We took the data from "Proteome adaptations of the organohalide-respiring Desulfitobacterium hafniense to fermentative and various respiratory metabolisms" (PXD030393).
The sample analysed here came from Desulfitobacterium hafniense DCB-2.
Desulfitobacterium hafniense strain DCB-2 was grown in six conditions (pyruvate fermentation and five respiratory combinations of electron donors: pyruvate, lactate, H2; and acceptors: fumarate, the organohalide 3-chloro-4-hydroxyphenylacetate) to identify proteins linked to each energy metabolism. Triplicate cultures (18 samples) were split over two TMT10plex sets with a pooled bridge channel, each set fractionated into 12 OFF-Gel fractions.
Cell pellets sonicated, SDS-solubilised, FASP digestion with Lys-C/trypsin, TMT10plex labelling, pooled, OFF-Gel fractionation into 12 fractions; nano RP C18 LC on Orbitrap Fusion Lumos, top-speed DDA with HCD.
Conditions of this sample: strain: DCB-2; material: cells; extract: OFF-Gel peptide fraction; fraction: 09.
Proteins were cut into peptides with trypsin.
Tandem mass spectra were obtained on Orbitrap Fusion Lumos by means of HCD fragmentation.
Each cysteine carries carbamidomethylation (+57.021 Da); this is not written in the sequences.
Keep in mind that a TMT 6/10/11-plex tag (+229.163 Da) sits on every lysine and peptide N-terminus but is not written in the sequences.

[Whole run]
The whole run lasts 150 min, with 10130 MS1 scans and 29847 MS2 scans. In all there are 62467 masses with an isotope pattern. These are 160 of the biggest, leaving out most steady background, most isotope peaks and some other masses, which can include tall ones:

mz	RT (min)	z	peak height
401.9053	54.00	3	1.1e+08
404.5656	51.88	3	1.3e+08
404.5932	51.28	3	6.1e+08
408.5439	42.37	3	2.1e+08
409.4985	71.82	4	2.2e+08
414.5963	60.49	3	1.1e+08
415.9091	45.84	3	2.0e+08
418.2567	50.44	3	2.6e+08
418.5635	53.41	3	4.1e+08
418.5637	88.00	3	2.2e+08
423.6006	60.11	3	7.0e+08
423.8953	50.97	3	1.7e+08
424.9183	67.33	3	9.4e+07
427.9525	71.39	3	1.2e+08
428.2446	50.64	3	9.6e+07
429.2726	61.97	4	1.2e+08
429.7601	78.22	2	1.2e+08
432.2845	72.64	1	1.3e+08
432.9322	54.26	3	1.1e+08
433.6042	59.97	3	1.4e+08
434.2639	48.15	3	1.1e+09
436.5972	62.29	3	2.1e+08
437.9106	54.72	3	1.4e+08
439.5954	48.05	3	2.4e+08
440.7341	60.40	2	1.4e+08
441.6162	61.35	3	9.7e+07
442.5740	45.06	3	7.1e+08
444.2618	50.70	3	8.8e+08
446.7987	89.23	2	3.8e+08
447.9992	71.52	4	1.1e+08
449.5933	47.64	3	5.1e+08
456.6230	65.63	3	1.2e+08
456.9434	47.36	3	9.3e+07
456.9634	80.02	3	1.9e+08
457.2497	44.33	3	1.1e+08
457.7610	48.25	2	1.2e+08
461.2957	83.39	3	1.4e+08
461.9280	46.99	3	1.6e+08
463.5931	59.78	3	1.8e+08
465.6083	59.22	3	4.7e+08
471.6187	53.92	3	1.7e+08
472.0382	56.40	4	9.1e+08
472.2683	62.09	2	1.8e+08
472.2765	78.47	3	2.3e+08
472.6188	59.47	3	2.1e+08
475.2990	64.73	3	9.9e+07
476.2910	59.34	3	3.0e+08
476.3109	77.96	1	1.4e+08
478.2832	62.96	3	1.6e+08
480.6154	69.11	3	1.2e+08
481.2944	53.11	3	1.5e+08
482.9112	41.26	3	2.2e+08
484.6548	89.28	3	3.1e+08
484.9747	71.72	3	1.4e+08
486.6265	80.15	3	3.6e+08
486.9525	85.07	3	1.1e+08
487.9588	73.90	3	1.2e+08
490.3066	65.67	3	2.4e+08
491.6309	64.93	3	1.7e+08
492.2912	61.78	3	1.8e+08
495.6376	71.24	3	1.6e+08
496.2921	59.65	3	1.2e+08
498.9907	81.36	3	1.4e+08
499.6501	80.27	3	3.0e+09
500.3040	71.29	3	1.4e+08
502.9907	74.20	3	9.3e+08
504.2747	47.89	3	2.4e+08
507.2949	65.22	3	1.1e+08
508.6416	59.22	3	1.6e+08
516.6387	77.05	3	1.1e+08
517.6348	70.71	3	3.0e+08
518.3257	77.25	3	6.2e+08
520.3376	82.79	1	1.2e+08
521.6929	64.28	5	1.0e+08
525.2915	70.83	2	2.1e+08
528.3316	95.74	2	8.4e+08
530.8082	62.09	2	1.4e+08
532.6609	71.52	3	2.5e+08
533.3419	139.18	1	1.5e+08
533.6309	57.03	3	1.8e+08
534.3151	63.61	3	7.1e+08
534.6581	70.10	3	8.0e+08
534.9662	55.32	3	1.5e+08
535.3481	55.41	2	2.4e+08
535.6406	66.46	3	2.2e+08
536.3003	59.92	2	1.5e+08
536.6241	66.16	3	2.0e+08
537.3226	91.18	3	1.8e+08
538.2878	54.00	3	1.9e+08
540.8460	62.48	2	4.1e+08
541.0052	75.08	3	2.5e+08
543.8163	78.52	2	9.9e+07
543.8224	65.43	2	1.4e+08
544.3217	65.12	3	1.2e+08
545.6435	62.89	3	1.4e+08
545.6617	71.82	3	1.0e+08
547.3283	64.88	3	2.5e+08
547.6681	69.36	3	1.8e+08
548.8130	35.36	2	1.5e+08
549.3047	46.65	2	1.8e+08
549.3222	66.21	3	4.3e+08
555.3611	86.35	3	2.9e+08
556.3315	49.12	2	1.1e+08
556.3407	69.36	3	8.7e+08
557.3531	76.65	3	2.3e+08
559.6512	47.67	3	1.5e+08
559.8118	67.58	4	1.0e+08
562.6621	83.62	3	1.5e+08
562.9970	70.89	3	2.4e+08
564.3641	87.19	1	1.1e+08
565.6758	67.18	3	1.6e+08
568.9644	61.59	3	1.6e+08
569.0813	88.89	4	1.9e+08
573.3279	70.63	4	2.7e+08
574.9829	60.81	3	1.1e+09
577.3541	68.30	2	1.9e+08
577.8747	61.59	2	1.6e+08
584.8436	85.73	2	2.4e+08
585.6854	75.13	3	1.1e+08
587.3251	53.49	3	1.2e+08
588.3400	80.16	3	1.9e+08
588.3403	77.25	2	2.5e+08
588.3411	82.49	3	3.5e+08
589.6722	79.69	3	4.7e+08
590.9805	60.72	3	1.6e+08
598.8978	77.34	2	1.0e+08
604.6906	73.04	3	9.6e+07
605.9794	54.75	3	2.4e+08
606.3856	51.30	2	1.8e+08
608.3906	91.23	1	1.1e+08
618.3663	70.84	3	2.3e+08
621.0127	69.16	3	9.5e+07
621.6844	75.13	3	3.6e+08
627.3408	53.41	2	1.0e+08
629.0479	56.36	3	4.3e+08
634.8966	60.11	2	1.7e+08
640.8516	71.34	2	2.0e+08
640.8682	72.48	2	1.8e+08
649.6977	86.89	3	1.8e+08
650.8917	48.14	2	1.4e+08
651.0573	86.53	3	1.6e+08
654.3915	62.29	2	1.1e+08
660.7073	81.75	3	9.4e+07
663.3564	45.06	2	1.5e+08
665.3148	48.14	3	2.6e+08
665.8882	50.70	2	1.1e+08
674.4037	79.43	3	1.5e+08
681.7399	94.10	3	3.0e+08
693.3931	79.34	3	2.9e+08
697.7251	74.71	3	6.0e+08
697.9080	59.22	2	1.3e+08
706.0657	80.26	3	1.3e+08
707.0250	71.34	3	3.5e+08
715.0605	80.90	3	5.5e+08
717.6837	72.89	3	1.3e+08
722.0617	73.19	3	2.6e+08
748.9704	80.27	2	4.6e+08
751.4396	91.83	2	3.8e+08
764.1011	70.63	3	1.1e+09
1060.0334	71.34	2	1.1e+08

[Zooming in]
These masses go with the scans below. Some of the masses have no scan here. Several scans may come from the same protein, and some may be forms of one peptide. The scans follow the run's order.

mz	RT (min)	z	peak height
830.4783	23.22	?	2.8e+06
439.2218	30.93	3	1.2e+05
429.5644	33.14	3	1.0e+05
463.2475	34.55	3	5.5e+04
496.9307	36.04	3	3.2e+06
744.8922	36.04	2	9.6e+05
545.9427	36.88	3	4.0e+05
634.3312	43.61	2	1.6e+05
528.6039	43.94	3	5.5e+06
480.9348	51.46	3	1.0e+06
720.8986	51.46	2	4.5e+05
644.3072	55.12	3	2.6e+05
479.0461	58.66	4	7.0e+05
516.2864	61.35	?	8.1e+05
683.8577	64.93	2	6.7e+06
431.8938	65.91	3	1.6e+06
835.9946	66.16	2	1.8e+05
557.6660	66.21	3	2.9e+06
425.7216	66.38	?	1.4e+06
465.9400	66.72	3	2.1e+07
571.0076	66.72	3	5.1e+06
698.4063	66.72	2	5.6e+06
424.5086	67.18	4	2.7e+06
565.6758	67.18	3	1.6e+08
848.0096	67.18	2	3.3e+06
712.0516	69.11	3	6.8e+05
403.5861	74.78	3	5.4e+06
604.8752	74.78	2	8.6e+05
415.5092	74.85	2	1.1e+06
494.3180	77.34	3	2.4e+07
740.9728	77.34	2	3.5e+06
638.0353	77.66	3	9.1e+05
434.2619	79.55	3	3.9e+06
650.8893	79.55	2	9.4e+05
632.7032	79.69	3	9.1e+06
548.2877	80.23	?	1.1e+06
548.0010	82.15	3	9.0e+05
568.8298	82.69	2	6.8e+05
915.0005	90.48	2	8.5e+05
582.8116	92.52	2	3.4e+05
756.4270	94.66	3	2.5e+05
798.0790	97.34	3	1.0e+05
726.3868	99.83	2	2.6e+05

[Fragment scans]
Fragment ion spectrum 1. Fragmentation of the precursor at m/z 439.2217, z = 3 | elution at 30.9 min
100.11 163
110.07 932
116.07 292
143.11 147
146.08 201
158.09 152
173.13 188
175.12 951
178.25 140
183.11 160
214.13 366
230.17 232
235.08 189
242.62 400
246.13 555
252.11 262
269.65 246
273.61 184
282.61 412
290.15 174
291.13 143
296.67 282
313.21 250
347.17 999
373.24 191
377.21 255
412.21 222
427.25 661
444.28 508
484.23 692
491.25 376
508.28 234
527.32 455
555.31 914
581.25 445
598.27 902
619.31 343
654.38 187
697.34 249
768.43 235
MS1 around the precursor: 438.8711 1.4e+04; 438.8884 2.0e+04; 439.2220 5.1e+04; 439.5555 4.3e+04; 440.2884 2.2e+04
Assignment: M[Oxidation]NQVNHGDR
Estimated probability: 99%
Protein: 2-C-methyl-D-erythritol 4-phosphate cytidylyltransferase (ispD, B8G1T8)
Fragment matches:
imm(H) 110.07
y1-NH3+ 158.09
y1+ 175.12
tag ion 230.17
y4++ 242.62
internal NH 252.11
y2+ 290.15
y5-NH3++ 291.13
y3+ 347.17
b1+ 377.21
b2-CH4SO+ 427.25
y4+ 484.23
b2+ 491.25
b3-CH4SO+ 555.31
y5-NH3+ 581.25
y5+ 598.27
b3+ 619.31
b4-CH4SO+ 654.38
y6+ 697.34
b5-CH4SO+ 768.43

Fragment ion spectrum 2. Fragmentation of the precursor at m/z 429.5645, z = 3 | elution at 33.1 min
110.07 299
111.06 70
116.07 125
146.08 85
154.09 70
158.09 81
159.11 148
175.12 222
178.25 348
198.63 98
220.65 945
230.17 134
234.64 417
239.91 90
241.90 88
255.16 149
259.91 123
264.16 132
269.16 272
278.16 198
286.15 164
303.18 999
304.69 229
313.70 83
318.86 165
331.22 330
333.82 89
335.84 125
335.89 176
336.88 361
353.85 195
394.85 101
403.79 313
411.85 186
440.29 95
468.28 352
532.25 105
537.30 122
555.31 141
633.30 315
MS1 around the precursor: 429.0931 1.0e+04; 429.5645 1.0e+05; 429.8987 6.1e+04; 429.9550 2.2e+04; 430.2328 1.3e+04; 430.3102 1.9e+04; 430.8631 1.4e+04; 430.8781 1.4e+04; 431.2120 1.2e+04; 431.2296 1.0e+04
Assignment: THSVTNDQR
Estimated probability: 99%
Protein: Glyceraldehyde-3-phosphate dehydrogenase (Dhaf_2756, B8FWG9)
Fragment matches:
imm(H) 110.07
y1-NH3+ 158.09
y1+ 175.12
tag ion 230.17
b2++ 234.64
b3-H2O++ 269.16
b3++ 278.16
y2-NH3+ 286.15
y2+ 303.18
b1+ 331.22
a2+ 440.29
b2+ 468.28
y4+ 532.25
b3-H2O+ 537.30
b3+ 555.31
y5+ 633.30

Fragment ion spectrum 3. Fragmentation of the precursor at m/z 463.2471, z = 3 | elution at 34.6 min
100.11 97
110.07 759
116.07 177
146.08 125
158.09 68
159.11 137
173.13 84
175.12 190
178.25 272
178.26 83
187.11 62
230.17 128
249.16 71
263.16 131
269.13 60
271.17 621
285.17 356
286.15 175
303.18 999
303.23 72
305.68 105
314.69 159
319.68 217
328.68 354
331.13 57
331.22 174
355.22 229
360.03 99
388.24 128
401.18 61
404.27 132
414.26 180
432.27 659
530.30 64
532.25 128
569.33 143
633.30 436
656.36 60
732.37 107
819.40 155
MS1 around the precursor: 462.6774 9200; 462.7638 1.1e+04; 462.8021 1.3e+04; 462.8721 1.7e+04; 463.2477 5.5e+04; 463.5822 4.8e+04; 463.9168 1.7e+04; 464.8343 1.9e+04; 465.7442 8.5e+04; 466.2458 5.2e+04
Relative to scan 2, this peptide measures about 101.05 Da heavier. The peaks in common include that scan's b1+, y1+, y2+, y4+ and y5+. Moved by the same mass, divided by the ion's charge: that scan's b2+ to 569.33 (b3+ here), b2++ to 285.17 (b3++ here), b3+ to 656.36 (b4+ here), b3++ to 328.68 (b4++ here).
Assignment: TTHSVTNDQR
Estimated probability: 99%
Protein: Glyceraldehyde-3-phosphate dehydrogenase (Dhaf_2756, B8FWG9)
Fragment matches:
imm(H) 110.07
y1-NH3+ 158.09
internal SV-CO 159.11
y1+ 175.12
internal SV 187.11
tag ion 230.17
b3++ 285.17
y2-NH3+ 286.15
y2+ 303.18
a1+ 303.23
b4-H2O++ 319.68
b4++ 328.68
internal TND 331.13
b1+ 331.22
y3-NH3+ 401.18
a2+ 404.27
b2-H2O+ 414.26
b2+ 432.27
y4+ 532.25
b3+ 569.33
y5+ 633.30
b4+ 656.36
y6+ 732.37
y7+ 819.40

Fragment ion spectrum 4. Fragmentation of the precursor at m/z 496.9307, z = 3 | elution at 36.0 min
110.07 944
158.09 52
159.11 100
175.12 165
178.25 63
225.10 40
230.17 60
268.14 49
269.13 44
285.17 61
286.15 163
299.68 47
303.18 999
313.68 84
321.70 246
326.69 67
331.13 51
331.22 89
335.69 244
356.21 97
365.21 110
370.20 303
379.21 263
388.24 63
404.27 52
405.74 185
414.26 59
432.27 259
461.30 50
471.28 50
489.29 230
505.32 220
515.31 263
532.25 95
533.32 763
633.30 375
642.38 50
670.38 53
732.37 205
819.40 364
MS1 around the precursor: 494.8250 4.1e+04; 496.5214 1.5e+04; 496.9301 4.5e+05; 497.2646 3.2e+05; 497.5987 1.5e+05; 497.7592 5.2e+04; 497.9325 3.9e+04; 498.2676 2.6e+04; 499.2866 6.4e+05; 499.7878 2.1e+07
Compared with scan 3, the neutral mass is about 101.05 Da heavier. Recurring here: scan 3's b1+, b2+, y1+, y2+, y4+, y5+, y6+ and y7+. Shifted by that mass, divided by the ion's charge: scan 3's b3+ to 670.38 (b4+ here), b3++ to 335.69 (b4++ here), b4++ to 379.21 (b5++ here).
Assignment: TTTHSVTNDQR
Estimated probability: 99%
Protein: Glyceraldehyde-3-phosphate dehydrogenase (Dhaf_2756, B8FWG9)
Fragment matches:
imm(H) 110.07
y1-NH3+ 158.09
y1+ 175.12
internal HS 225.10
tag ion 230.17
y2-H2O+ 285.17
y2-NH3+ 286.15
y2+ 303.18
b4-H2O++ 326.69
internal TND 331.13
b1+ 331.22
b4++ 335.69
b5-H2O++ 370.20
b5++ 379.21
a2+ 404.27
b2-H2O+ 414.26
b2+ 432.27
a3+ 505.32
b3-H2O+ 515.31
y4+ 532.25
b3+ 533.32
y5+ 633.30
a4+ 642.38
b4+ 670.38
y6+ 732.37
y7+ 819.40

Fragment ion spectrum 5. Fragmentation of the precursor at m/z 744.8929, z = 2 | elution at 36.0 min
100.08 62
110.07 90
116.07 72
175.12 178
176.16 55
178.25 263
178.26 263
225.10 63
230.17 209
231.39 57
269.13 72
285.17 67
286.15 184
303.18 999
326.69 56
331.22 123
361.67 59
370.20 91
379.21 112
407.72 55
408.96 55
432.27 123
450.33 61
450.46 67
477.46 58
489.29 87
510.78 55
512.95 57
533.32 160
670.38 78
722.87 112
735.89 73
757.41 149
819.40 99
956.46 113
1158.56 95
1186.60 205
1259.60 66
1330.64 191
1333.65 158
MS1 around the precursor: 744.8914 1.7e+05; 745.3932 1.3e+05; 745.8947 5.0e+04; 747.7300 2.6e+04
The same neutral mass as scan 4, at another charge and at about the same time. The peaks in common include that scan's b1+, b2+, b3+, b4+, b5++, y1+, y2+ and y7+.
Assignment: TTTHSVTNDQR
Estimated probability: 99%
Protein: Glyceraldehyde-3-phosphate dehydrogenase (Dhaf_2756, B8FWG9)
Fragment matches:
imm(H) 110.07
y1+ 175.12
internal HS 225.10
tag ion 230.17
y2-H2O+ 285.17
y2-NH3+ 286.15
y2+ 303.18
b1+ 331.22
b5-H2O++ 370.20
b5++ 379.21
b2+ 432.27
b3+ 533.32
b4+ 670.38
precursor-H2O++ 735.89
b5+ 757.41
y7+ 819.40
y8+ 956.46
y10+ 1158.56
b9+ 1186.60

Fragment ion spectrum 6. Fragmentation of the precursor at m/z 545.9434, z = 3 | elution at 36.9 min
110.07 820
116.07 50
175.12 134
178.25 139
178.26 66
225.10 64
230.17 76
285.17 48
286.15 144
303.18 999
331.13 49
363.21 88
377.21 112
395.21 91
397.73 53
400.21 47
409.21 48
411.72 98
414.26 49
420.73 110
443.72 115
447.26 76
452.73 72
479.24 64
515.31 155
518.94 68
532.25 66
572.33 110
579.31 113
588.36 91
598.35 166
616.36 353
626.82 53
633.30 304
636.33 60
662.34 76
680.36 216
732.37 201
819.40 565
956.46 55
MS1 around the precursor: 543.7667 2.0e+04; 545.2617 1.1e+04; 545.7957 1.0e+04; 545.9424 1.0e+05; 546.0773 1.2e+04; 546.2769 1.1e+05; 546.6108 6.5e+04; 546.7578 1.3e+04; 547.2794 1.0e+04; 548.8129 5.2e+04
Relative to scan 5, this peptide measures about 147.04 Da heavier. Recurring here: scan 5's y1+, y2+, y7+ and y8+. Moved by the same mass, divided by the ion's charge: that scan's b2+ to 579.31 (b3+ here), b3+ to 680.36 (b4+ here), b5++ to 452.73 (b6++ here).
Assignment: M[Oxidation]TTTHSVTNDQR
Estimated probability: 99%
Protein: Glyceraldehyde-3-phosphate dehydrogenase (Dhaf_2756, B8FWG9)
Fragment matches:
imm(H) 110.07
y1+ 175.12
internal HS 225.10
tag ion 230.17
y2-H2O+ 285.17
y2-NH3+ 286.15
y2+ 303.18
internal TND 331.13
b1+ 377.21
b5-H2O++ 400.21
b5++ 409.21
b2-CH4SO+ 414.26
b6-H2O++ 443.72
b6++ 452.73
b3-CH4SO+ 515.31
y4+ 532.25
b3+ 579.31
b4-CH4SO+ 616.36
y5+ 633.30
b4-H2O+ 662.34
b4+ 680.36
y6+ 732.37
y7+ 819.40
y8+ 956.46

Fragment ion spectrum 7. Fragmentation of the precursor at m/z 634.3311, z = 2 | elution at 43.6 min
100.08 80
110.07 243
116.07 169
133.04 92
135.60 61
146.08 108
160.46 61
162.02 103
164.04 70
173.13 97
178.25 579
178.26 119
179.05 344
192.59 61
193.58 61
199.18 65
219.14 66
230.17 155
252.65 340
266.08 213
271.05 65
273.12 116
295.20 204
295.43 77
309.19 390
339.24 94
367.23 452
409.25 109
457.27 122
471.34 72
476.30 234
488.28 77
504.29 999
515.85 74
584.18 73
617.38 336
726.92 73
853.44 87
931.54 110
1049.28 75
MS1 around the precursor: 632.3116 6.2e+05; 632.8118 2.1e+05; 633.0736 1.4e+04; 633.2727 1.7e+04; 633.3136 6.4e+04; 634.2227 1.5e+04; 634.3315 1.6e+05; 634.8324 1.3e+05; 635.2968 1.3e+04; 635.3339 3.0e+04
Assignment: HHIISNASC
Estimated probability: 50%
Next best: HHILSNASC - 50%
Mass alone cannot separate the I and L versions.
Protein: Glyceraldehyde-3-phosphate dehydrogenase (Dhaf_2756, B8FWG9)
Fragment matches (first sequence):
imm(H) 110.07
imm(C(cam)) 133.04
y1+ 179.05
tag ion 230.17
y2+ 266.08
internal SNA 273.12
a1+ 339.24
b1+ 367.23
b5++ 409.25
b6-H2O++ 457.27
a2+ 476.30
b2+ 504.29
b3+ 617.38
b6+ 931.54

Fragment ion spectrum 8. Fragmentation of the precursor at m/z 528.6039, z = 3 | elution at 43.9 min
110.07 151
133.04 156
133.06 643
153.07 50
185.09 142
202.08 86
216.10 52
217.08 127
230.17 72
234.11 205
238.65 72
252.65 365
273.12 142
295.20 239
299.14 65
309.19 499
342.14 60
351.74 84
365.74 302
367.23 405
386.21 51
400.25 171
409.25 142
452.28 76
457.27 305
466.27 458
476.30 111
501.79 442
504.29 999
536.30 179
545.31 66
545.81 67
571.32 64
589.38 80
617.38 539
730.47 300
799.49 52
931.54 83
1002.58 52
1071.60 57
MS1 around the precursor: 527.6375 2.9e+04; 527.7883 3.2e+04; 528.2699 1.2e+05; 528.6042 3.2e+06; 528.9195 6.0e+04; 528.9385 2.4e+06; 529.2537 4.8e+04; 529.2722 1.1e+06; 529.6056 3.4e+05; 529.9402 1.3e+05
Assignment: HHIISNASCTTN
Estimated probability: 50%
Next best: HHILSNASCTTN - 50%
Mass alone cannot separate the I and L versions.
Protein: Glyceraldehyde-3-phosphate dehydrogenase (Dhaf_2756, B8FWG9)
Fragment matches (first sequence):
imm(H) 110.07
imm(C(cam)) 133.04
y1+ 133.06
internal SN 202.08
y2-H2O+ 216.10
y2-NH3+ 217.08
tag ion 230.17
y2+ 234.11
b2++ 252.65
internal SNA 273.12
b3++ 309.19
b4++ 365.74
b1+ 367.23
internal ISNA 386.21
b5-H2O++ 400.25
b5++ 409.25
b6-H2O++ 457.27
b6++ 466.27
a2+ 476.30
b7++ 501.79
b2+ 504.29
b8-H2O++ 536.30
b8++ 545.31
b8++ isotope 545.81
a3+ 589.38
b3+ 617.38
b4+ 730.47
b5-H2O+ 799.49
b6+ 931.54
b7+ 1002.58
b8-H2O+ 1071.60

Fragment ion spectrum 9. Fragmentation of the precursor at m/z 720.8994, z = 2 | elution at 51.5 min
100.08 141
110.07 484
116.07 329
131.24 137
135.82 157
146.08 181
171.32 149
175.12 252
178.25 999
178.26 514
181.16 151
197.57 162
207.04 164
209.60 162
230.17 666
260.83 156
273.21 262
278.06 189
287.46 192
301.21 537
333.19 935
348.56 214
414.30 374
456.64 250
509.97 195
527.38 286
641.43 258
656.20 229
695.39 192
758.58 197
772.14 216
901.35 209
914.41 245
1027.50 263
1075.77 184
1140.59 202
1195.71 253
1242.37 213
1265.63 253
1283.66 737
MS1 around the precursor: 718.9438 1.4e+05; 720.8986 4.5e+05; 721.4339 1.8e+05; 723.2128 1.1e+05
Assignment: ALINQHSDTGR
Estimated probability: 99%
Protein: Anaerobic dimethyl sulfoxide reductase, A subunit, DmsA/YnfE family (Dhaf_2563, B8FV81)
Fragment matches:
imm(H) 110.07
y1+ 175.12
tag ion 230.17
a1+ 273.21
b1+ 301.21
y3+ 333.19
b2+ 414.30
b3+ 527.38
b4+ 641.43
y8+ 914.41
y9+ 1027.50
y10+ 1140.59

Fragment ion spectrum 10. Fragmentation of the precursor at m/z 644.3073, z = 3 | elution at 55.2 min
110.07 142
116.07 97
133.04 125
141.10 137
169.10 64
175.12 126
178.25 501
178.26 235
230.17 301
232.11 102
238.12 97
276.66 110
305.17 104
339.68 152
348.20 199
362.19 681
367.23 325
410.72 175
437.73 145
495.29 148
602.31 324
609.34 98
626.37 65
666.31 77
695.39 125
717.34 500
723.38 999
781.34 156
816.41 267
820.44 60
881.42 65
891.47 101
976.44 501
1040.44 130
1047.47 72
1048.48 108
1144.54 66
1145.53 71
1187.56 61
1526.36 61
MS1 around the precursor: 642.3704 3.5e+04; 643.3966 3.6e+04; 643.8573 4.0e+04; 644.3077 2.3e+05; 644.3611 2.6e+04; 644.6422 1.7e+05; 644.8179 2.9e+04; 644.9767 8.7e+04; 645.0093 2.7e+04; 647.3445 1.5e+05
Assignment: HQGGNPACVDACIM[Oxidation]R
Estimated probability: 99%
Protein: 4Fe-4S ferredoxin iron-sulfur binding domain protein (Dhaf_2334, B8FTD1)
Fragment matches:
imm(H) 110.07
imm(C(cam)) 133.04
internal PA-CO 141.10
internal PA 169.10
y1+ 175.12
tag ion 230.17
b3++ 276.66
b4++ 305.17
b5++ 362.19
b1+ 367.23
b6++ 410.72
b7-NH3++ 437.73
b2+ 495.29
y5-CH4SO+ 602.31
b4+ 609.34
y5+ 666.31
a5+ 695.39
y6-CH4SO+ 717.34
b5+ 723.38
y6+ 781.34
y7-CH4SO+ 816.41
b6+ 820.44
b7+ 891.47
y8-CH4SO+ 976.44
y8+ 1040.44
y10-CH4SO+ 1144.54
y10-CH4SO+ isotope 1145.53

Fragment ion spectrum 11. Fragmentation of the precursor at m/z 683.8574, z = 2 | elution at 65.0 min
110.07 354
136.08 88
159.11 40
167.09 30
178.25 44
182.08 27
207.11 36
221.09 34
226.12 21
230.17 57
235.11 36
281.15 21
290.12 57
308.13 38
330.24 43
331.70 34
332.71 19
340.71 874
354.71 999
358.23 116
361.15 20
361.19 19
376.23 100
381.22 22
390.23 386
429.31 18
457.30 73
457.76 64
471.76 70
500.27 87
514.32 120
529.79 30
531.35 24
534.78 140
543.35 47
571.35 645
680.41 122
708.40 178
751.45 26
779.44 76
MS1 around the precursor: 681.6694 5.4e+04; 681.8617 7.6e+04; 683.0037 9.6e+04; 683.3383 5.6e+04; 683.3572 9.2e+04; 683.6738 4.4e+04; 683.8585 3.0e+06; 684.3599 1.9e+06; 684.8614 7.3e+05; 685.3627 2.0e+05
Assignment: QVGGHAYGSVY
Estimated probability: 99%
Protein: Iron-sulfur cluster binding protein (Dhaf_3260, B8G1M6)
Fragment matches:
imm(H) 110.07
imm(Y) 136.08
y1+ 182.08
internal AY-CO 207.11
internal YG 221.09
tag ion 230.17
internal AY 235.11
y2+ 281.15
internal YGS-H2O 290.12
internal YGS 308.13
a1+ 330.24
b5++ 354.71
b1+ 358.23
b6-H2O++ 381.22
b6++ 390.23
a2+ 429.31
b2+ 457.30
b7++ 471.76
b8++ 500.27
b3+ 514.32
b9-H2O++ 534.78
a4+ 543.35
b4+ 571.35
a5+ 680.41
b5+ 708.40
a6+ 751.45
b6+ 779.44

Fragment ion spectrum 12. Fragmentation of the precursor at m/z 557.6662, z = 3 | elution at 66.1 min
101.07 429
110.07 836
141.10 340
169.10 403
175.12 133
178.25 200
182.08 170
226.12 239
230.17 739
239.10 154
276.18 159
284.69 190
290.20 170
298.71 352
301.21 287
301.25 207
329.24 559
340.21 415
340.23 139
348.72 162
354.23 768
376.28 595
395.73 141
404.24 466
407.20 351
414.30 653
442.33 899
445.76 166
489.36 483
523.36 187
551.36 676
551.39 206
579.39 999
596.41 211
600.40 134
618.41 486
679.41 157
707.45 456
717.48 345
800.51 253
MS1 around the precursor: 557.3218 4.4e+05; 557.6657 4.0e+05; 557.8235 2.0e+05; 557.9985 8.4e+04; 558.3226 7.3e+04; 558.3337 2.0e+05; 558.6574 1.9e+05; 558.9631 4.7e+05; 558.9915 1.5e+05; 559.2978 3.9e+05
Assignment: ALHQQM[Oxidation]VELK
Estimated probability: 99%
Protein: Uncharacterized protein (Dhaf_4756, B8FYZ9)
Fragment matches:
imm(Q) 101.07
imm(H) 110.07
tag ion 230.17
b3++ 276.18
b1+ 301.21
b4++ 340.21
y1+ 376.28
b5-NH3++ 395.73
b5++ 404.24
b2+ 414.30
y2+ 489.36
a3+ 523.36
b3+ 551.36
y3-H2O+ 600.40
y3+ 618.41
b4+ 679.41
y4+ 717.48
y5-CH4SO+ 800.51

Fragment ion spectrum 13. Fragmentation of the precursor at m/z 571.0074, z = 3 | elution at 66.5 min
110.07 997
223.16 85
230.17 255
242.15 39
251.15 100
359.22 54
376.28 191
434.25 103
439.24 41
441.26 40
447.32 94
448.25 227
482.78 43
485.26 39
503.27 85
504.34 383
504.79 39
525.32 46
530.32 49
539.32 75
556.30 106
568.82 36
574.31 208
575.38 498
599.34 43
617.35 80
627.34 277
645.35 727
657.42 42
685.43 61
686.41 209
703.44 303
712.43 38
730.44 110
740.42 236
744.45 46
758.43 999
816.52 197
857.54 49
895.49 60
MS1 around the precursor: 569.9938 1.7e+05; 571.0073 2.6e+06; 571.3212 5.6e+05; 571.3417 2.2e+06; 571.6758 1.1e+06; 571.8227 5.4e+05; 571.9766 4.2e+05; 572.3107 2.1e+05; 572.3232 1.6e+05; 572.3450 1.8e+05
Assignment: no reliable match

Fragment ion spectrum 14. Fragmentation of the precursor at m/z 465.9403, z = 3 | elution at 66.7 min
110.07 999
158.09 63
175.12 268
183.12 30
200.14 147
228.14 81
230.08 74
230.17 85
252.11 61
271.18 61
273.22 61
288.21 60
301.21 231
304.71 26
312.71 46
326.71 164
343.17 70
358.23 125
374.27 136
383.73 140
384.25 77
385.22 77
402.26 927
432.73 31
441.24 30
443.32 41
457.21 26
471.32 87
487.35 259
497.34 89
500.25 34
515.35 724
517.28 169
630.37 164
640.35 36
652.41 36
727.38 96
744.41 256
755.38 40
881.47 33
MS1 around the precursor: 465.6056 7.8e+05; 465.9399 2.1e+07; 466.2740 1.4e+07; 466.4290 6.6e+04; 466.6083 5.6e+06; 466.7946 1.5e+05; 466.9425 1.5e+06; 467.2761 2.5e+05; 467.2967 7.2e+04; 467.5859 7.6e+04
Assignment: ATLHNLDNIR
Estimated probability: 99%
Protein: DNA ligase (ligA, B8FP44)
Fragment matches:
imm(H) 110.07
y1-NH3+ 158.09
y1+ 175.12
internal NL-CO 200.14
internal NL 228.14
internal DN 230.08
tag ion 230.17
internal HN 252.11
y2-NH3+ 271.18
a1+ 273.22
y2+ 288.21
b1+ 301.21
b4++ 326.71
internal NLD 343.17
a2+ 374.27
b5++ 383.73
b2-H2O+ 384.25
y3-NH3+ 385.22
b2+ 402.26
y7-NH3++ 432.73
y7++ 441.24
internal NLDN 457.21
a3+ 487.35
b3-H2O+ 497.34
y4-NH3+ 500.25
b3+ 515.35
y4+ 517.28
y5+ 630.37
b4+ 652.41
y6-NH3+ 727.38
y6+ 744.41
y7+ 881.47

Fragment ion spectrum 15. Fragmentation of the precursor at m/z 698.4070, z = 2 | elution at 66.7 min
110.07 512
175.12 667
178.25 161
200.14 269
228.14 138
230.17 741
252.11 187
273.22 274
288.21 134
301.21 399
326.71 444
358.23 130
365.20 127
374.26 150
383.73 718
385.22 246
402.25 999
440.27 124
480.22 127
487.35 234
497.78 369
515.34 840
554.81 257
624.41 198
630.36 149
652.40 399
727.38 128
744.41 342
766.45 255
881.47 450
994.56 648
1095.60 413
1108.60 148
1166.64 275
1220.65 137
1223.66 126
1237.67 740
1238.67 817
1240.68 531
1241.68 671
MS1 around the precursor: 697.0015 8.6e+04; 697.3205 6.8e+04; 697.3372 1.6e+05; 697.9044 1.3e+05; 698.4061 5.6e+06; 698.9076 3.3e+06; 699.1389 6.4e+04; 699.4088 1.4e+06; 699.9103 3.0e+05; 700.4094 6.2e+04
The same neutral mass as scan 14, in a different charge state and at about the same time. The peaks in common include scan 14's b3+, b4+, b5++, y1+, y2+, y5+, y6+ and y7+.
Assignment: ATLHNLDNIR
Estimated probability: 99%
Protein: DNA ligase (ligA, B8FP44)
Fragment matches:
imm(H) 110.07
y1+ 175.12
internal NL-CO 200.14
internal NL 228.14
tag ion 230.17
internal HN 252.11
a1+ 273.22
y2+ 288.21
b1+ 301.21
internal LHN 365.20
a2+ 374.26
b5++ 383.73
y3-NH3+ 385.22
y3+ 402.25
b6++ 440.27
internal HNLD 480.22
a3+ 487.35
b7++ 497.78
b3+ 515.34
b8++ 554.81
a4+ 624.41
y5+ 630.36
b4+ 652.40
y6-NH3+ 727.38
y6+ 744.41
b5+ 766.45
y7+ 881.47
b7+ 994.56
y9+ 1095.60
b8+ 1108.60

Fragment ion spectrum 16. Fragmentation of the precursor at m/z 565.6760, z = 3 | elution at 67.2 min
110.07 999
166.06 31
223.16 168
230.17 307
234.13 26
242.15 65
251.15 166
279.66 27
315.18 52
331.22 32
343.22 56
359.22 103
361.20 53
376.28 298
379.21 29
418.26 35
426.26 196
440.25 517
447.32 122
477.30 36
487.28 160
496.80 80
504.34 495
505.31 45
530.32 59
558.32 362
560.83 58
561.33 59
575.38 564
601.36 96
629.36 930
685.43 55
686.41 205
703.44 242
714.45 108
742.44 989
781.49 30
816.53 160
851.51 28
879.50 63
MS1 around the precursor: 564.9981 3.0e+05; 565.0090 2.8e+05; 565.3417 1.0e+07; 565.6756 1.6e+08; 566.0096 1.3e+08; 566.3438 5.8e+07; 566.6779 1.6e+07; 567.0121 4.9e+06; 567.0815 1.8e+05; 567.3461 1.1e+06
Assignment: EQAALHLQAGAK
Estimated probability: 99%
Protein: Glyceraldehyde-3-phosphate dehydrogenase (Dhaf_2756, B8FWG9)
Fragment matches:
imm(H) 110.07
internal LH-CO 223.16
tag ion 230.17
internal LQ 242.15
internal LH 251.15
a1+ 331.22
b1+ 359.22
y1+ 376.28
internal HLQ 379.21
b6++ 440.25
y2+ 447.32
y7++ 477.30
b2+ 487.28
b7++ 496.80
y3+ 504.34
a3+ 530.32
b3+ 558.32
b8++ 560.83
b8++ isotope 561.33
y4+ 575.38
a4+ 601.36
b4+ 629.36
y5-NH3+ 686.41
y5+ 703.44
a5+ 714.45
b5+ 742.44
y6+ 816.53
a6+ 851.51
b6+ 879.50

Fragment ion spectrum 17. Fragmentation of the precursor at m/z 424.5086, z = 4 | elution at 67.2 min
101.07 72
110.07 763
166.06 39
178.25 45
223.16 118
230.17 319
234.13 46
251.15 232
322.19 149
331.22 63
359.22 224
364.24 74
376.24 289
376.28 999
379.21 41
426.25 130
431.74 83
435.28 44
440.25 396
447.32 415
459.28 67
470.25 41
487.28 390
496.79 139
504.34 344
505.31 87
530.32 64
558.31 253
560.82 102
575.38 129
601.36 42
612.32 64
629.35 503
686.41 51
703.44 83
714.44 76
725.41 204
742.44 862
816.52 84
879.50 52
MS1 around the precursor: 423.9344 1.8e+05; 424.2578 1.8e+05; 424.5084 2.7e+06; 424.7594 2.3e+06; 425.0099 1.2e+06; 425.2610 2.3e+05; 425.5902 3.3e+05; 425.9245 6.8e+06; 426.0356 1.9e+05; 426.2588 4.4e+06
Same neutral mass as scan 16, at another charge and at about the same time. Shared peaks include that scan's b7++, b8++, y1+, y2+, y3+, y4+, y5+ and y6+.
Assignment: EQAALHLQAGAK
Estimated probability: 99%
Protein: Glyceraldehyde-3-phosphate dehydrogenase (Dhaf_2756, B8FWG9)
Fragment matches:
imm(Q) 101.07
imm(H) 110.07
internal LH-CO 223.16
tag ion 230.17
internal LH 251.15
internal ALH 322.19
a1+ 331.22
b1+ 359.22
internal LHL 364.24
y1+ 376.28
internal HLQ 379.21
b6-NH3++ 431.74
internal ALHL 435.28
b6++ 440.25
y2+ 447.32
a2+ 459.28
b2-NH3+ 470.25
b2+ 487.28
b7++ 496.79
y3+ 504.34
a3+ 530.32
b3+ 558.31
b8++ 560.82
y4+ 575.38
a4+ 601.36
b4-NH3+ 612.32
b4+ 629.35
y5-NH3+ 686.41
y5+ 703.44
a5+ 714.44
b5-NH3+ 725.41
b5+ 742.44
y6+ 816.52
b6+ 879.50

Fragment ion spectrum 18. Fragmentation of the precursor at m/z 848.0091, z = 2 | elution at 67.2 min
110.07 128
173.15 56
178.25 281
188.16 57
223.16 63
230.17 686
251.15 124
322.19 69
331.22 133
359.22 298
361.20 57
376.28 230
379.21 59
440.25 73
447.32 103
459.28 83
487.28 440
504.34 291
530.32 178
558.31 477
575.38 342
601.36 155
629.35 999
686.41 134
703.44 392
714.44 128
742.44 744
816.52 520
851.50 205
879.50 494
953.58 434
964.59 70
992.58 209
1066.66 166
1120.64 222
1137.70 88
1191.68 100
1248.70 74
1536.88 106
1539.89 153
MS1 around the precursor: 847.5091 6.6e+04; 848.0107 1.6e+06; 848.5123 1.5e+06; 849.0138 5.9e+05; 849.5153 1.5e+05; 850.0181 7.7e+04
The same neutral mass as scan 17, in a different charge state and at about the same time. Shared peaks include that scan's b6+, b6++, y1+, y2+, y3+, y4+, y5+ and y6+.
Assignment: EQAALHLQAGAK
Estimated probability: 99%
Protein: Glyceraldehyde-3-phosphate dehydrogenase (Dhaf_2756, B8FWG9)
Fragment matches:
imm(H) 110.07
internal LH-CO 223.16
tag ion 230.17
internal LH 251.15
internal ALH 322.19
a1+ 331.22
b1+ 359.22
y1+ 376.28
internal HLQ 379.21
b6++ 440.25
y2+ 447.32
a2+ 459.28
b2+ 487.28
y3+ 504.34
a3+ 530.32
b3+ 558.31
y4+ 575.38
a4+ 601.36
b4+ 629.35
y5-NH3+ 686.41
y5+ 703.44
a5+ 714.44
b5+ 742.44
y6+ 816.52
a6+ 851.50
b6+ 879.50
y7+ 953.58
a7+ 964.59
b7+ 992.58
y8+ 1066.66
b8+ 1120.64
y9+ 1137.70
b9+ 1191.68
b10+ 1248.70

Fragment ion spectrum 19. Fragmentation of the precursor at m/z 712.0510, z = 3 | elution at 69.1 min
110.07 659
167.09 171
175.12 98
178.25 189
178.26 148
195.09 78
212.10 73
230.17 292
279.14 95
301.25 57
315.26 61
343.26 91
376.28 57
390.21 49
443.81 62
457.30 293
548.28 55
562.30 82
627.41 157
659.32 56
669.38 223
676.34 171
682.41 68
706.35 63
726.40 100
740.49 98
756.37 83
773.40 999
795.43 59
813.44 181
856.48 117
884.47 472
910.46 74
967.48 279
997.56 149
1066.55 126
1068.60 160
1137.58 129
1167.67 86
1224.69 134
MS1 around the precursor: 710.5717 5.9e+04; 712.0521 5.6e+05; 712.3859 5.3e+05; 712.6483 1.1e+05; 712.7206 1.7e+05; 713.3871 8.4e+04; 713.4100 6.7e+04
Assignment: LNPN[Deamidated]GSAIAVGHPNTASGAR
Estimated probability: 98%
Protein: acetyl-CoA C-acetyltransferase (Dhaf_0602, B8FV22)
Fragment matches:
imm(H) 110.07
internal GH-CO 167.09
y1+ 175.12
internal GH 195.09
internal NP 212.10
tag ion 230.17
a1+ 315.26
b1+ 343.26
y4+ 390.21
b2+ 457.30
y6+ 562.30
y7-NH3+ 659.32
b4+ 669.38
y7+ 676.34
b5+ 726.40
y8-NH3+ 756.37
y8+ 773.40
b6-H2O+ 795.43
b6+ 813.44
a7+ 856.48
b7+ 884.47
y9+ 910.46
y10+ 967.48
b8+ 997.56
y11+ 1066.55
b9+ 1068.60
y12+ 1137.58
b10+ 1167.67
b11+ 1224.69

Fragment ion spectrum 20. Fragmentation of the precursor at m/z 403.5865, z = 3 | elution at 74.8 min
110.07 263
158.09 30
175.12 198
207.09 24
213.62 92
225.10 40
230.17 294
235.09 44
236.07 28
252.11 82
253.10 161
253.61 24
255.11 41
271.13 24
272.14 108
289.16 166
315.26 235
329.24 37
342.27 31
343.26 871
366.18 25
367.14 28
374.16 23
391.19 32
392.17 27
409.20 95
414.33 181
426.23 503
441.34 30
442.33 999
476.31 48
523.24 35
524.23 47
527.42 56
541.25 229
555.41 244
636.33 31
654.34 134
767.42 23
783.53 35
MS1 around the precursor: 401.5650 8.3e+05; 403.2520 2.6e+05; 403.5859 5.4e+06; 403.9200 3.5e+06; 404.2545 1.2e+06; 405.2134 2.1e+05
Assignment: LVILDHNR
Estimated probability: 99%
Protein: Iron-sulfur cluster binding protein (Dhaf_3260, B8G1M6)
Fragment matches:
imm(H) 110.07
y1-NH3+ 158.09
y1+ 175.12
y3++ 213.62
internal DH-CO 225.10
tag ion 230.17
internal HN 252.11
internal DH 253.10
y4++ 271.13
y2-NH3+ 272.14
y2+ 289.16
a1+ 315.26
b1+ 343.26
internal LDH 366.18
internal DHN 367.14
y3-NH3+ 409.20
a2+ 414.33
y3+ 426.23
b2+ 442.33
y4-H2O+ 523.24
y4-NH3+ 524.23
a3+ 527.42
y4+ 541.25
b3+ 555.41
y5-H2O+ 636.33
y5+ 654.34
y6+ 767.42
b5+ 783.53

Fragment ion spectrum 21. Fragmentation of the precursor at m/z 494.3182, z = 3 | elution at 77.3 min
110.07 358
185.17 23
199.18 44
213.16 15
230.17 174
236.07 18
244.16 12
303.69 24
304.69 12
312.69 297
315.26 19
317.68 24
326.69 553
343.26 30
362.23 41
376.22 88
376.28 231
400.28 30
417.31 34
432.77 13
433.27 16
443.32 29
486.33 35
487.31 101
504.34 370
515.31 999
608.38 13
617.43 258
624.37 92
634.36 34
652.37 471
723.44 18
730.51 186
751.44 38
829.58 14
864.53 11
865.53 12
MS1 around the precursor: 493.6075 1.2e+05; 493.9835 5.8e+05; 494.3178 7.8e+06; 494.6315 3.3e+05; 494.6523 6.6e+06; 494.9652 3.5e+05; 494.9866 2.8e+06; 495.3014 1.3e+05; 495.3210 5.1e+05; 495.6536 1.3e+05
Assignment: IGDHVLIQK
Estimated probability: 99%
Protein: DNA ligase (ligA, B8FP44)
Fragment matches:
imm(H) 110.07
internal VL-CO 185.17
internal VL 213.16
tag ion 230.17
y2-NH3++ 244.16
a1+ 315.26
b4-H2O++ 317.68
b4++ 326.69
b1+ 343.26
b5++ 376.22
y1+ 376.28
b2+ 400.28
b6++ 432.77
y2-H2O+ 486.33
a3+ 487.31
y2+ 504.34
b3+ 515.31
y3+ 617.43
a4+ 624.37
b4-H2O+ 634.36
b4+ 652.37
a5+ 723.44
y4+ 730.51
b5+ 751.44
y5+ 829.58
b6+ 864.53
b6+ isotope 865.53

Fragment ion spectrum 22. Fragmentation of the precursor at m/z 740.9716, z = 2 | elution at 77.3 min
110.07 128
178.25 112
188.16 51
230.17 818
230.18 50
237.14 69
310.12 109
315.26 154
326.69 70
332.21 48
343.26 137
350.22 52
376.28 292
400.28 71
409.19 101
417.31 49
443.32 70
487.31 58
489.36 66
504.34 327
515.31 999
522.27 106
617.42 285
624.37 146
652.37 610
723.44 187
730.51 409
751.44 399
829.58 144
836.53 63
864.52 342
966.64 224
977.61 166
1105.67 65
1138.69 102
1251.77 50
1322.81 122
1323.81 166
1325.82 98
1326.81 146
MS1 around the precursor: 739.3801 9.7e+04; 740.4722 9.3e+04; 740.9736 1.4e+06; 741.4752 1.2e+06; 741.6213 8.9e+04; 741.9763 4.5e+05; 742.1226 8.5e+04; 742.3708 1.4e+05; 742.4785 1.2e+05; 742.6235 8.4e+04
The same neutral mass as scan 21, at another charge and at about the same time. The peaks in common include scan 21's b4++, b5+, b6+, y1+, y2+, y3+, y4+ and y5+.
Assignment: IGDHVLIQK
Estimated probability: 99%
Protein: DNA ligase (ligA, B8FP44)
Fragment matches:
imm(H) 110.07
tag ion 230.17
internal HV 237.14
internal GDH 310.12
a1+ 315.26
b4++ 326.69
b1+ 343.26
internal HVL 350.22
y1+ 376.28
b2+ 400.28
internal GDHV 409.19
a3+ 487.31
y2+ 504.34
b3+ 515.31
y3+ 617.42
a4+ 624.37
b4+ 652.37
a5+ 723.44
y4+ 730.51
b5+ 751.44
y5+ 829.58
a6+ 836.53
b6+ 864.52
y6+ 966.64
b7+ 977.61
b8+ 1105.67
y8+ 1138.69

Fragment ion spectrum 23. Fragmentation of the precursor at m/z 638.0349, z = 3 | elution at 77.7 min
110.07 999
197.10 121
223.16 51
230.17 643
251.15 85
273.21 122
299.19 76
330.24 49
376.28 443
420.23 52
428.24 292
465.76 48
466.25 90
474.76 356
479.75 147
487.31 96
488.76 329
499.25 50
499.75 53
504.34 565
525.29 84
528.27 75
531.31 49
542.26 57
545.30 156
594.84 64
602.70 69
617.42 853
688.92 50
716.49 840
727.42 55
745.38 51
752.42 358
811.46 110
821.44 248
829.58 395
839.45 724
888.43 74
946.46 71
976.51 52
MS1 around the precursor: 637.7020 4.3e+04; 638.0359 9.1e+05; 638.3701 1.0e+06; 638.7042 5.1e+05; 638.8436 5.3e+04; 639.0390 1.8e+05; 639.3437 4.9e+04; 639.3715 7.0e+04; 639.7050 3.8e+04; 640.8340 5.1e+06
Assignment: CEP[Oxidation]LNSHLVLQK
Estimated probability: 70%
Protein: Uncharacterized protein (Dhaf_3302, B8G2H0), if the peptide is right
Fragment matches:
imm(H) 110.07
internal HL-CO 223.16
tag ion 230.17
internal HL 251.15
y1+ 376.28
y2-NH3+ 487.31
y2+ 504.34
b7++ 542.26
y3+ 617.42
y4+ 716.49
b4+ 745.38
y5+ 829.58
b6+ 946.46

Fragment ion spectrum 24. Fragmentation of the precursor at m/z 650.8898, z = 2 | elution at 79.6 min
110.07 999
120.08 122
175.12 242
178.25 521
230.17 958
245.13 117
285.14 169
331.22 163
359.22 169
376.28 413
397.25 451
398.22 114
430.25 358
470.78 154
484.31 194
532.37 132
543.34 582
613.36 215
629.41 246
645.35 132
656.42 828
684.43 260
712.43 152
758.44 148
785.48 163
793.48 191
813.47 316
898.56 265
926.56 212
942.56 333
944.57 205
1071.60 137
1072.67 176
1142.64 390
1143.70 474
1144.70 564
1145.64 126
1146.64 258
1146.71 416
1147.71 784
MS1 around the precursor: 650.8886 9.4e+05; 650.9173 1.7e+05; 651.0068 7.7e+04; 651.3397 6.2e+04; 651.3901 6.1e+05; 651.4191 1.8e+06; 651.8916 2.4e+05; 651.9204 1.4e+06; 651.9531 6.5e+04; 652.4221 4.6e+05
Assignment: EAIIHFVSR
Estimated probability: 99%
Protein: DNA ligase (ligA, B8FP44)
Fragment matches:
imm(H) 110.07
imm(F) 120.08
y1+ 175.12
tag ion 230.17
y2-NH3+ 245.13
a1+ 331.22
b1+ 359.22
b5++ 397.25
internal IHF 398.22
b2+ 430.25
b6++ 470.78
b3+ 543.34
y5+ 645.35
b4+ 656.42
y6+ 758.44
b5+ 793.48
y8+ 942.56

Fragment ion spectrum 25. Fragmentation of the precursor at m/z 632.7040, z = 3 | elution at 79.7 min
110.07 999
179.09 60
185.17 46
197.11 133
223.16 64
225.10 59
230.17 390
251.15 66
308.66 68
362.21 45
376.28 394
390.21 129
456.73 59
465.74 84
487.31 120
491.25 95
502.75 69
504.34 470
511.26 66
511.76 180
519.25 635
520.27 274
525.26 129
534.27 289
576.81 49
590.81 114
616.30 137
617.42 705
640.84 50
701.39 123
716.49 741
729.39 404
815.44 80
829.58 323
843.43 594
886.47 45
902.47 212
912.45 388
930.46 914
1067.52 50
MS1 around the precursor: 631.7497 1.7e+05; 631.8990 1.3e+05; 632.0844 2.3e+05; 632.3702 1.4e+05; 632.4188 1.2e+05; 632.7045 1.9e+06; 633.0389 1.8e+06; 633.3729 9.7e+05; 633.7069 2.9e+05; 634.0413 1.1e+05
Assignment: CEPLNSHLVLQK
Estimated probability: 99%
Protein: Uncharacterized protein (Dhaf_3302, B8G2H0)
Fragment matches:
imm(H) 110.07
internal SH-CO 197.11
internal HL-CO 223.16
internal SH 225.10
tag ion 230.17
internal HL 251.15
a1+ 362.21
y1+ 376.28
b1+ 390.21
y2-NH3+ 487.31
a2+ 491.25
y2+ 504.34
b2+ 519.25
b7-H2O++ 525.26
b7++ 534.27
b8++ 590.81
b3+ 616.30
y3+ 617.42
a4+ 701.39
y4+ 716.49
b4+ 729.39
a5+ 815.44
y5+ 829.58
b5+ 843.43
a6+ 902.47
b6-H2O+ 912.45
b6+ 930.46
b7+ 1067.52

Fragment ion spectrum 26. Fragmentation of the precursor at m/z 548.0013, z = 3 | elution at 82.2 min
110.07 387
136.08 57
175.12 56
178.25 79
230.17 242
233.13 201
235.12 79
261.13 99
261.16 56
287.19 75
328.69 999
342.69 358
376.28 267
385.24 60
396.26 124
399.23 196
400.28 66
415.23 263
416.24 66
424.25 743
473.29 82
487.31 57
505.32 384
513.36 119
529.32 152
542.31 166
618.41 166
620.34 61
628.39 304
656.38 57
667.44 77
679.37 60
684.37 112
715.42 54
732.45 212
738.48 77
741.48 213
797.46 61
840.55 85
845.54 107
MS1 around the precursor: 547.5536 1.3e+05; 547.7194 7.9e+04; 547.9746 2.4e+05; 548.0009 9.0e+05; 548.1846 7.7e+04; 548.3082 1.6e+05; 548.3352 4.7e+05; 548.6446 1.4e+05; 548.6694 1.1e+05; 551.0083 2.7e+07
Assignment: GHPYLLNIEK
Estimated probability: 99%
Protein: Radical SAM domain protein (Dhaf_0109, B8FZ95)
Fragment matches:
imm(H) 110.07
imm(Y) 136.08
tag ion 230.17
internal PY-CO 233.13
internal HP 235.12
internal PY 261.13
b3++ 261.16
b1+ 287.19
b4++ 342.69
y1+ 376.28
a2+ 396.26
b5++ 399.23
b2+ 424.25
y2-H2O+ 487.31
y2+ 505.32
y3+ 618.41
a4+ 656.38
b4+ 684.37
y4-NH3+ 715.42
y4+ 732.45
b5+ 797.46
y5+ 845.54

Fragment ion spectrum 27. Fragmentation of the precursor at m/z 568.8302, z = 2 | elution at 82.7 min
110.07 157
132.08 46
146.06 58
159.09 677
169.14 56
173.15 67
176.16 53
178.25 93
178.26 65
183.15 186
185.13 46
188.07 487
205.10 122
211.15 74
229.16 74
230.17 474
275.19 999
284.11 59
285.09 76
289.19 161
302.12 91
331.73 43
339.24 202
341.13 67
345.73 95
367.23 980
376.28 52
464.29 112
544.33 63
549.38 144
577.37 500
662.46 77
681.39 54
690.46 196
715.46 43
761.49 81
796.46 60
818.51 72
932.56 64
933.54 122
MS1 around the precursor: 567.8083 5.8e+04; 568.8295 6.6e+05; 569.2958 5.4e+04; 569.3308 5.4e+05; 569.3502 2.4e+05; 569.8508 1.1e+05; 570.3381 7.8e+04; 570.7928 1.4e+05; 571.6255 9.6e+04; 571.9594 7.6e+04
Assignment: HPIIAGNW
Estimated probability: 99%
Protein: Triosephosphate isomerase (tpiA, B8FXW1)
Fragment matches:
imm(H) 110.07
imm(W) 159.09
internal PI-CO 183.15
internal IA 185.13
y1+ 205.10
internal PI 211.15
tag ion 230.17
y2-NH3+ 302.12
a1+ 339.24
b4++ 345.73
b1+ 367.23
b2+ 464.29
a3+ 549.38
b3+ 577.37
a4+ 662.46
b4+ 690.46
b5+ 761.49
b6+ 818.51
b7+ 932.56

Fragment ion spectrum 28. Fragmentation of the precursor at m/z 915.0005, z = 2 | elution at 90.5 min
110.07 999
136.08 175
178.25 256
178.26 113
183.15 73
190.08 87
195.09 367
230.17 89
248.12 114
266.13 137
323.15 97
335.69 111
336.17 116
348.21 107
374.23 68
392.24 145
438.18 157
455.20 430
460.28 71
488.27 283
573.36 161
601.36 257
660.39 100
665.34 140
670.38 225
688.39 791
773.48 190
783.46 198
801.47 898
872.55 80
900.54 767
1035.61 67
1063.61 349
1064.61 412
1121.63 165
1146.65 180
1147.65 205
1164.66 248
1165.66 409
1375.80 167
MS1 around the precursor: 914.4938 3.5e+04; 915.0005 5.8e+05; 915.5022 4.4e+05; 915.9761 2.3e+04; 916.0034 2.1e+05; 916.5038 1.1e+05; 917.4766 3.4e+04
Assignment: unassigned

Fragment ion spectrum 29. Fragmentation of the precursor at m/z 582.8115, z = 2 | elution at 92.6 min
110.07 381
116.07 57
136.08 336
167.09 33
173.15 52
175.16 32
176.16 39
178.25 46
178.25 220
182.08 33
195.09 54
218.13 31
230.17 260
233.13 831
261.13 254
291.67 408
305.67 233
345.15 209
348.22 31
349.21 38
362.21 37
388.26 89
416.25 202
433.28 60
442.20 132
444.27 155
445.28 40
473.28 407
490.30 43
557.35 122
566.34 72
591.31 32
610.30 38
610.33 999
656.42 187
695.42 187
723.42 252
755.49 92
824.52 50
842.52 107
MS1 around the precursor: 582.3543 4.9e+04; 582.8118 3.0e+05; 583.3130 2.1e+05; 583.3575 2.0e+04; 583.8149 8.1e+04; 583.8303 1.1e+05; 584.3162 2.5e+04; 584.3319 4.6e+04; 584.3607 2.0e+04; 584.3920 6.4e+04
Assignment: WGHLPYY
Estimated probability: 98%
Protein: Iron-sulfur cluster binding protein (Dhaf_3260, B8G1M6)
Fragment matches:
imm(H) 110.07
imm(Y) 136.08
internal GH-CO 167.09
y1+ 182.08
internal GH 195.09
tag ion 230.17
internal PY-CO 233.13
internal PY 261.13
y2+ 345.15
b4++ 362.21
a1+ 388.26
b1+ 416.25
y3+ 442.20
a2+ 445.28
b2+ 473.28
b3+ 610.33
a4+ 695.42
b4+ 723.42

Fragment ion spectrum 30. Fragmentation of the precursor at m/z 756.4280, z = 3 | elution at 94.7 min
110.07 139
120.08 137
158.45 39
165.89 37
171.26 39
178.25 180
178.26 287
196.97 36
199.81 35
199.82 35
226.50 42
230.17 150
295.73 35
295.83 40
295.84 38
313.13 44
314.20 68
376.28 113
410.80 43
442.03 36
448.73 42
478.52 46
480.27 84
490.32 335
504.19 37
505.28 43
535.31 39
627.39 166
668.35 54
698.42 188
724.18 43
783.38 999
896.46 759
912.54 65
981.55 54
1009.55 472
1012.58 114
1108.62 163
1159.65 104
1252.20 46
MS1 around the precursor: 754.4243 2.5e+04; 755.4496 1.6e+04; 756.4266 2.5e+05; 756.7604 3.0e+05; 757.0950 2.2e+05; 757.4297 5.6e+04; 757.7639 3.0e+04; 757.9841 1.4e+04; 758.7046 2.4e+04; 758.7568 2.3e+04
Assignment: SYTSDIIVFTGGVAHNK
Estimated probability: 99%
Protein: CoA-substrate-specific enzyme activase (Dhaf_4398, B8FVK1)
Fragment matches:
imm(H) 110.07
imm(F) 120.08
tag ion 230.17
y3++ 314.20
y1+ 376.28
b2+ 480.27
y2+ 490.32
y3+ 627.39
b4+ 668.35
y4+ 698.42
b5+ 783.38
b6+ 896.46
a7+ 981.55
b7+ 1009.55
y8+ 1012.58
b8+ 1108.62
y9+ 1159.65

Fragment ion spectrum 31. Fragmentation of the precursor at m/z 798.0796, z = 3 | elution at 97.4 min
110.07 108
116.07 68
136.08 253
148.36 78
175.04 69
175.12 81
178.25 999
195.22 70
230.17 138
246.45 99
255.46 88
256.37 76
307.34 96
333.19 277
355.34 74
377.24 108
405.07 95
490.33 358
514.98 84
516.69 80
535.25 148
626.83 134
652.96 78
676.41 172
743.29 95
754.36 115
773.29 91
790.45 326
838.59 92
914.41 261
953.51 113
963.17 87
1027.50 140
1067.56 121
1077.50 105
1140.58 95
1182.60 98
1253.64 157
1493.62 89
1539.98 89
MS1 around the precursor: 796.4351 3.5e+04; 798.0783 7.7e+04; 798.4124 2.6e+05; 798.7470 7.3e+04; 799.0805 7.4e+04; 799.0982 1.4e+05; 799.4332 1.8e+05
Relative to scan 9, this peptide measures about 951.43 Da heavier. The peaks in common include that scan's y1+, y3+, y8+, y9+ and y10+.
Assignment: FIWNYGGNALINQHSDTGR
Estimated probability: 99%
Protein: Anaerobic dimethyl sulfoxide reductase, A subunit, DmsA/YnfE family (Dhaf_2563, B8FV81)
Fragment matches:
imm(H) 110.07
imm(Y) 136.08
y1+ 175.12
tag ion 230.17
y3+ 333.19
b1+ 377.24
b2+ 490.33
y5+ 535.25
b3+ 676.41
b4+ 790.45
y8+ 914.41
b5+ 953.51
y9+ 1027.50
b7+ 1067.56
y10+ 1140.58

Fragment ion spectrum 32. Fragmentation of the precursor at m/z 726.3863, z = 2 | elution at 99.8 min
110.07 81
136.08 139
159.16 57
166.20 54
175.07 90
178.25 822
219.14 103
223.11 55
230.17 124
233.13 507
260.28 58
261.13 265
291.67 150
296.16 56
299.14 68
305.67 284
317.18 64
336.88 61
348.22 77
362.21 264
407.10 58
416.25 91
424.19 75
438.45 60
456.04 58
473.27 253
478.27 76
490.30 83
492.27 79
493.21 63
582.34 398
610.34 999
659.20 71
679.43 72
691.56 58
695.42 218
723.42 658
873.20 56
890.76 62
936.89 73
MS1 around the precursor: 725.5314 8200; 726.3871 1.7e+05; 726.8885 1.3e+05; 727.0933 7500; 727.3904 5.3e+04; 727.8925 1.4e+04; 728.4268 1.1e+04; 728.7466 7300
Compared with scan 29, the neutral mass is about 287.15 Da heavier. The peaks in common include scan 29's b1+, b2+, b3+ and b4+.
Assignment: WGHLPYYSSL
Estimated probability: 99%
Protein: Iron-sulfur cluster binding protein (Dhaf_3260, B8G1M6)
Fragment matches:
imm(H) 110.07
imm(Y) 136.08
internal SS 175.07
y2+ 219.14
tag ion 230.17
internal PY-CO 233.13
internal PY 261.13
b1+ 416.25
internal PYY 424.19
b2+ 473.27
b6++ 492.27
a3+ 582.34
b3+ 610.34
a4+ 695.42
b4+ 723.42

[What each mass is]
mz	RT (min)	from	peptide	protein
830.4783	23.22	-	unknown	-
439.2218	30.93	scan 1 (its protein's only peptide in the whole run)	M[Oxidation]NQVNHGDR	ispD (rests on one peptide)
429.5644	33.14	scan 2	THSVTNDQR	Glyceraldehyde-3-phosphate dehydrogenase (B8FWG9)
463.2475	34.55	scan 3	TTHSVTNDQR	Glyceraldehyde-3-phosphate dehydrogenase (B8FWG9)
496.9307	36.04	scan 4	TTTHSVTNDQR	Glyceraldehyde-3-phosphate dehydrogenase (B8FWG9)
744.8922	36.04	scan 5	TTTHSVTNDQR	Glyceraldehyde-3-phosphate dehydrogenase (B8FWG9)
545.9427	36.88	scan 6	M[Oxidation]TTTHSVTNDQR	Glyceraldehyde-3-phosphate dehydrogenase (B8FWG9)
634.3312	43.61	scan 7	HHIISNASC (I or L uncertain)	Glyceraldehyde-3-phosphate dehydrogenase (B8FWG9)
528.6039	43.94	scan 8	HHIISNASCTTN (I or L uncertain)	Glyceraldehyde-3-phosphate dehydrogenase (B8FWG9)
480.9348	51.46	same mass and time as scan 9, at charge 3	ALINQHSDTGR	Anaerobic dimethyl sulfoxide reductase, A subunit, DmsA/YnfE family (B8FV81)
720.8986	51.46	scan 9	ALINQHSDTGR	Anaerobic dimethyl sulfoxide reductase, A subunit, DmsA/YnfE family (B8FV81)
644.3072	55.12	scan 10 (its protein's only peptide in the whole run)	HQGGNPACVDACIM[Oxidation]R	4Fe-4S ferredoxin iron-sulfur binding domain protein (B8FTD1) (rests on one peptide)
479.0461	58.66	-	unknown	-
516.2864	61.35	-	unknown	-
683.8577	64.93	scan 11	QVGGHAYGSVY	Iron-sulfur cluster binding protein (B8G1M6)
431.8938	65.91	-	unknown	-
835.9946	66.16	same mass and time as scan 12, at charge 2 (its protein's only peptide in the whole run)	ALHQQM[Oxidation]VELK	Uncharacterized protein (B8FYZ9) (rests on one peptide)
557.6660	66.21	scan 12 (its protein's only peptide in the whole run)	ALHQQM[Oxidation]VELK	Uncharacterized protein (B8FYZ9) (rests on one peptide)
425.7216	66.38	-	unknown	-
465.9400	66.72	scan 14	ATLHNLDNIR	ligA
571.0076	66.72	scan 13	unknown	-
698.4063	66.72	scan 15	ATLHNLDNIR	ligA
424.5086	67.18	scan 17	EQAALHLQAGAK	Glyceraldehyde-3-phosphate dehydrogenase (B8FWG9)
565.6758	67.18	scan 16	EQAALHLQAGAK	Glyceraldehyde-3-phosphate dehydrogenase (B8FWG9)
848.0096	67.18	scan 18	EQAALHLQAGAK	Glyceraldehyde-3-phosphate dehydrogenase (B8FWG9)
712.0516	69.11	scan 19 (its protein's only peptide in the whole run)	LNPN[Deamidated]GSAIAVGHPNTASGAR	acetyl-CoA C-acetyltransferase (B8FV22) (rests on one peptide)
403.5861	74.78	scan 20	LVILDHNR	Iron-sulfur cluster binding protein (B8G1M6)
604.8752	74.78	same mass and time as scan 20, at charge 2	LVILDHNR	Iron-sulfur cluster binding protein (B8G1M6)
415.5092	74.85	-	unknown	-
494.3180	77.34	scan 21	IGDHVLIQK	ligA
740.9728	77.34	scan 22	IGDHVLIQK	ligA
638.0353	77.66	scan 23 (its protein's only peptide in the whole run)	CEP[Oxidation]LNSHLVLQK (uncertain)	Uncharacterized protein (B8G2H0), if the peptide is right (rests on one peptide)
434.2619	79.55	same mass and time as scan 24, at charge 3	EAIIHFVSR	ligA
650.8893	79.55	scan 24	EAIIHFVSR	ligA
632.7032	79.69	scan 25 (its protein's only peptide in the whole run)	CEPLNSHLVLQK	Uncharacterized protein (B8G2H0) (rests on one peptide)
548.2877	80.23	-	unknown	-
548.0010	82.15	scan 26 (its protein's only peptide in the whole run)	GHPYLLNIEK	Radical SAM domain protein (B8FZ95) (rests on one peptide)
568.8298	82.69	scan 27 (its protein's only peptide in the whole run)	HPIIAGNW	tpiA (rests on one peptide)
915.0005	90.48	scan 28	unknown	-
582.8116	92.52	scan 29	WGHLPYY	Iron-sulfur cluster binding protein (B8G1M6)
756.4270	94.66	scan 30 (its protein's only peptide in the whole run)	SYTSDIIVFTGGVAHNK	CoA-substrate-specific enzyme activase (B8FVK1) (rests on one peptide)
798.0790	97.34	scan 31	FIWNYGGNALINQHSDTGR	Anaerobic dimethyl sulfoxide reductase, A subunit, DmsA/YnfE family (B8FV81)
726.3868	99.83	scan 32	WGHLPYYSSL	Iron-sulfur cluster binding protein (B8G1M6)

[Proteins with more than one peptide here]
- Scans 2, 3, 4, 5, 6, 7, 8, 16, 17 and 18: 7 peptides of Glyceraldehyde-3-phosphate dehydrogenase (Dhaf_2756, B8FWG9). These scans cover residues 105-116, 145-156 and 176-187 of its 336 residues.
- Scans 9 and 31: 2 peptides of Anaerobic dimethyl sulfoxide reductase, A subunit, DmsA/YnfE family (Dhaf_2563, B8FV81). These scans cover residues 467-485 of its 794 residues.
- Scans 11, 20, 29 and 32: 4 peptides of Iron-sulfur cluster binding protein (Dhaf_3260, B8G1M6). These scans cover residues 290-297, 327-337 and 356-365 of its 480 residues.
- Scans 14, 15, 21, 22 and 24: 3 peptides of DNA ligase (ligA, B8FP44). These scans cover residues 350-359, 365-373 and 431-439 of its 659 residues.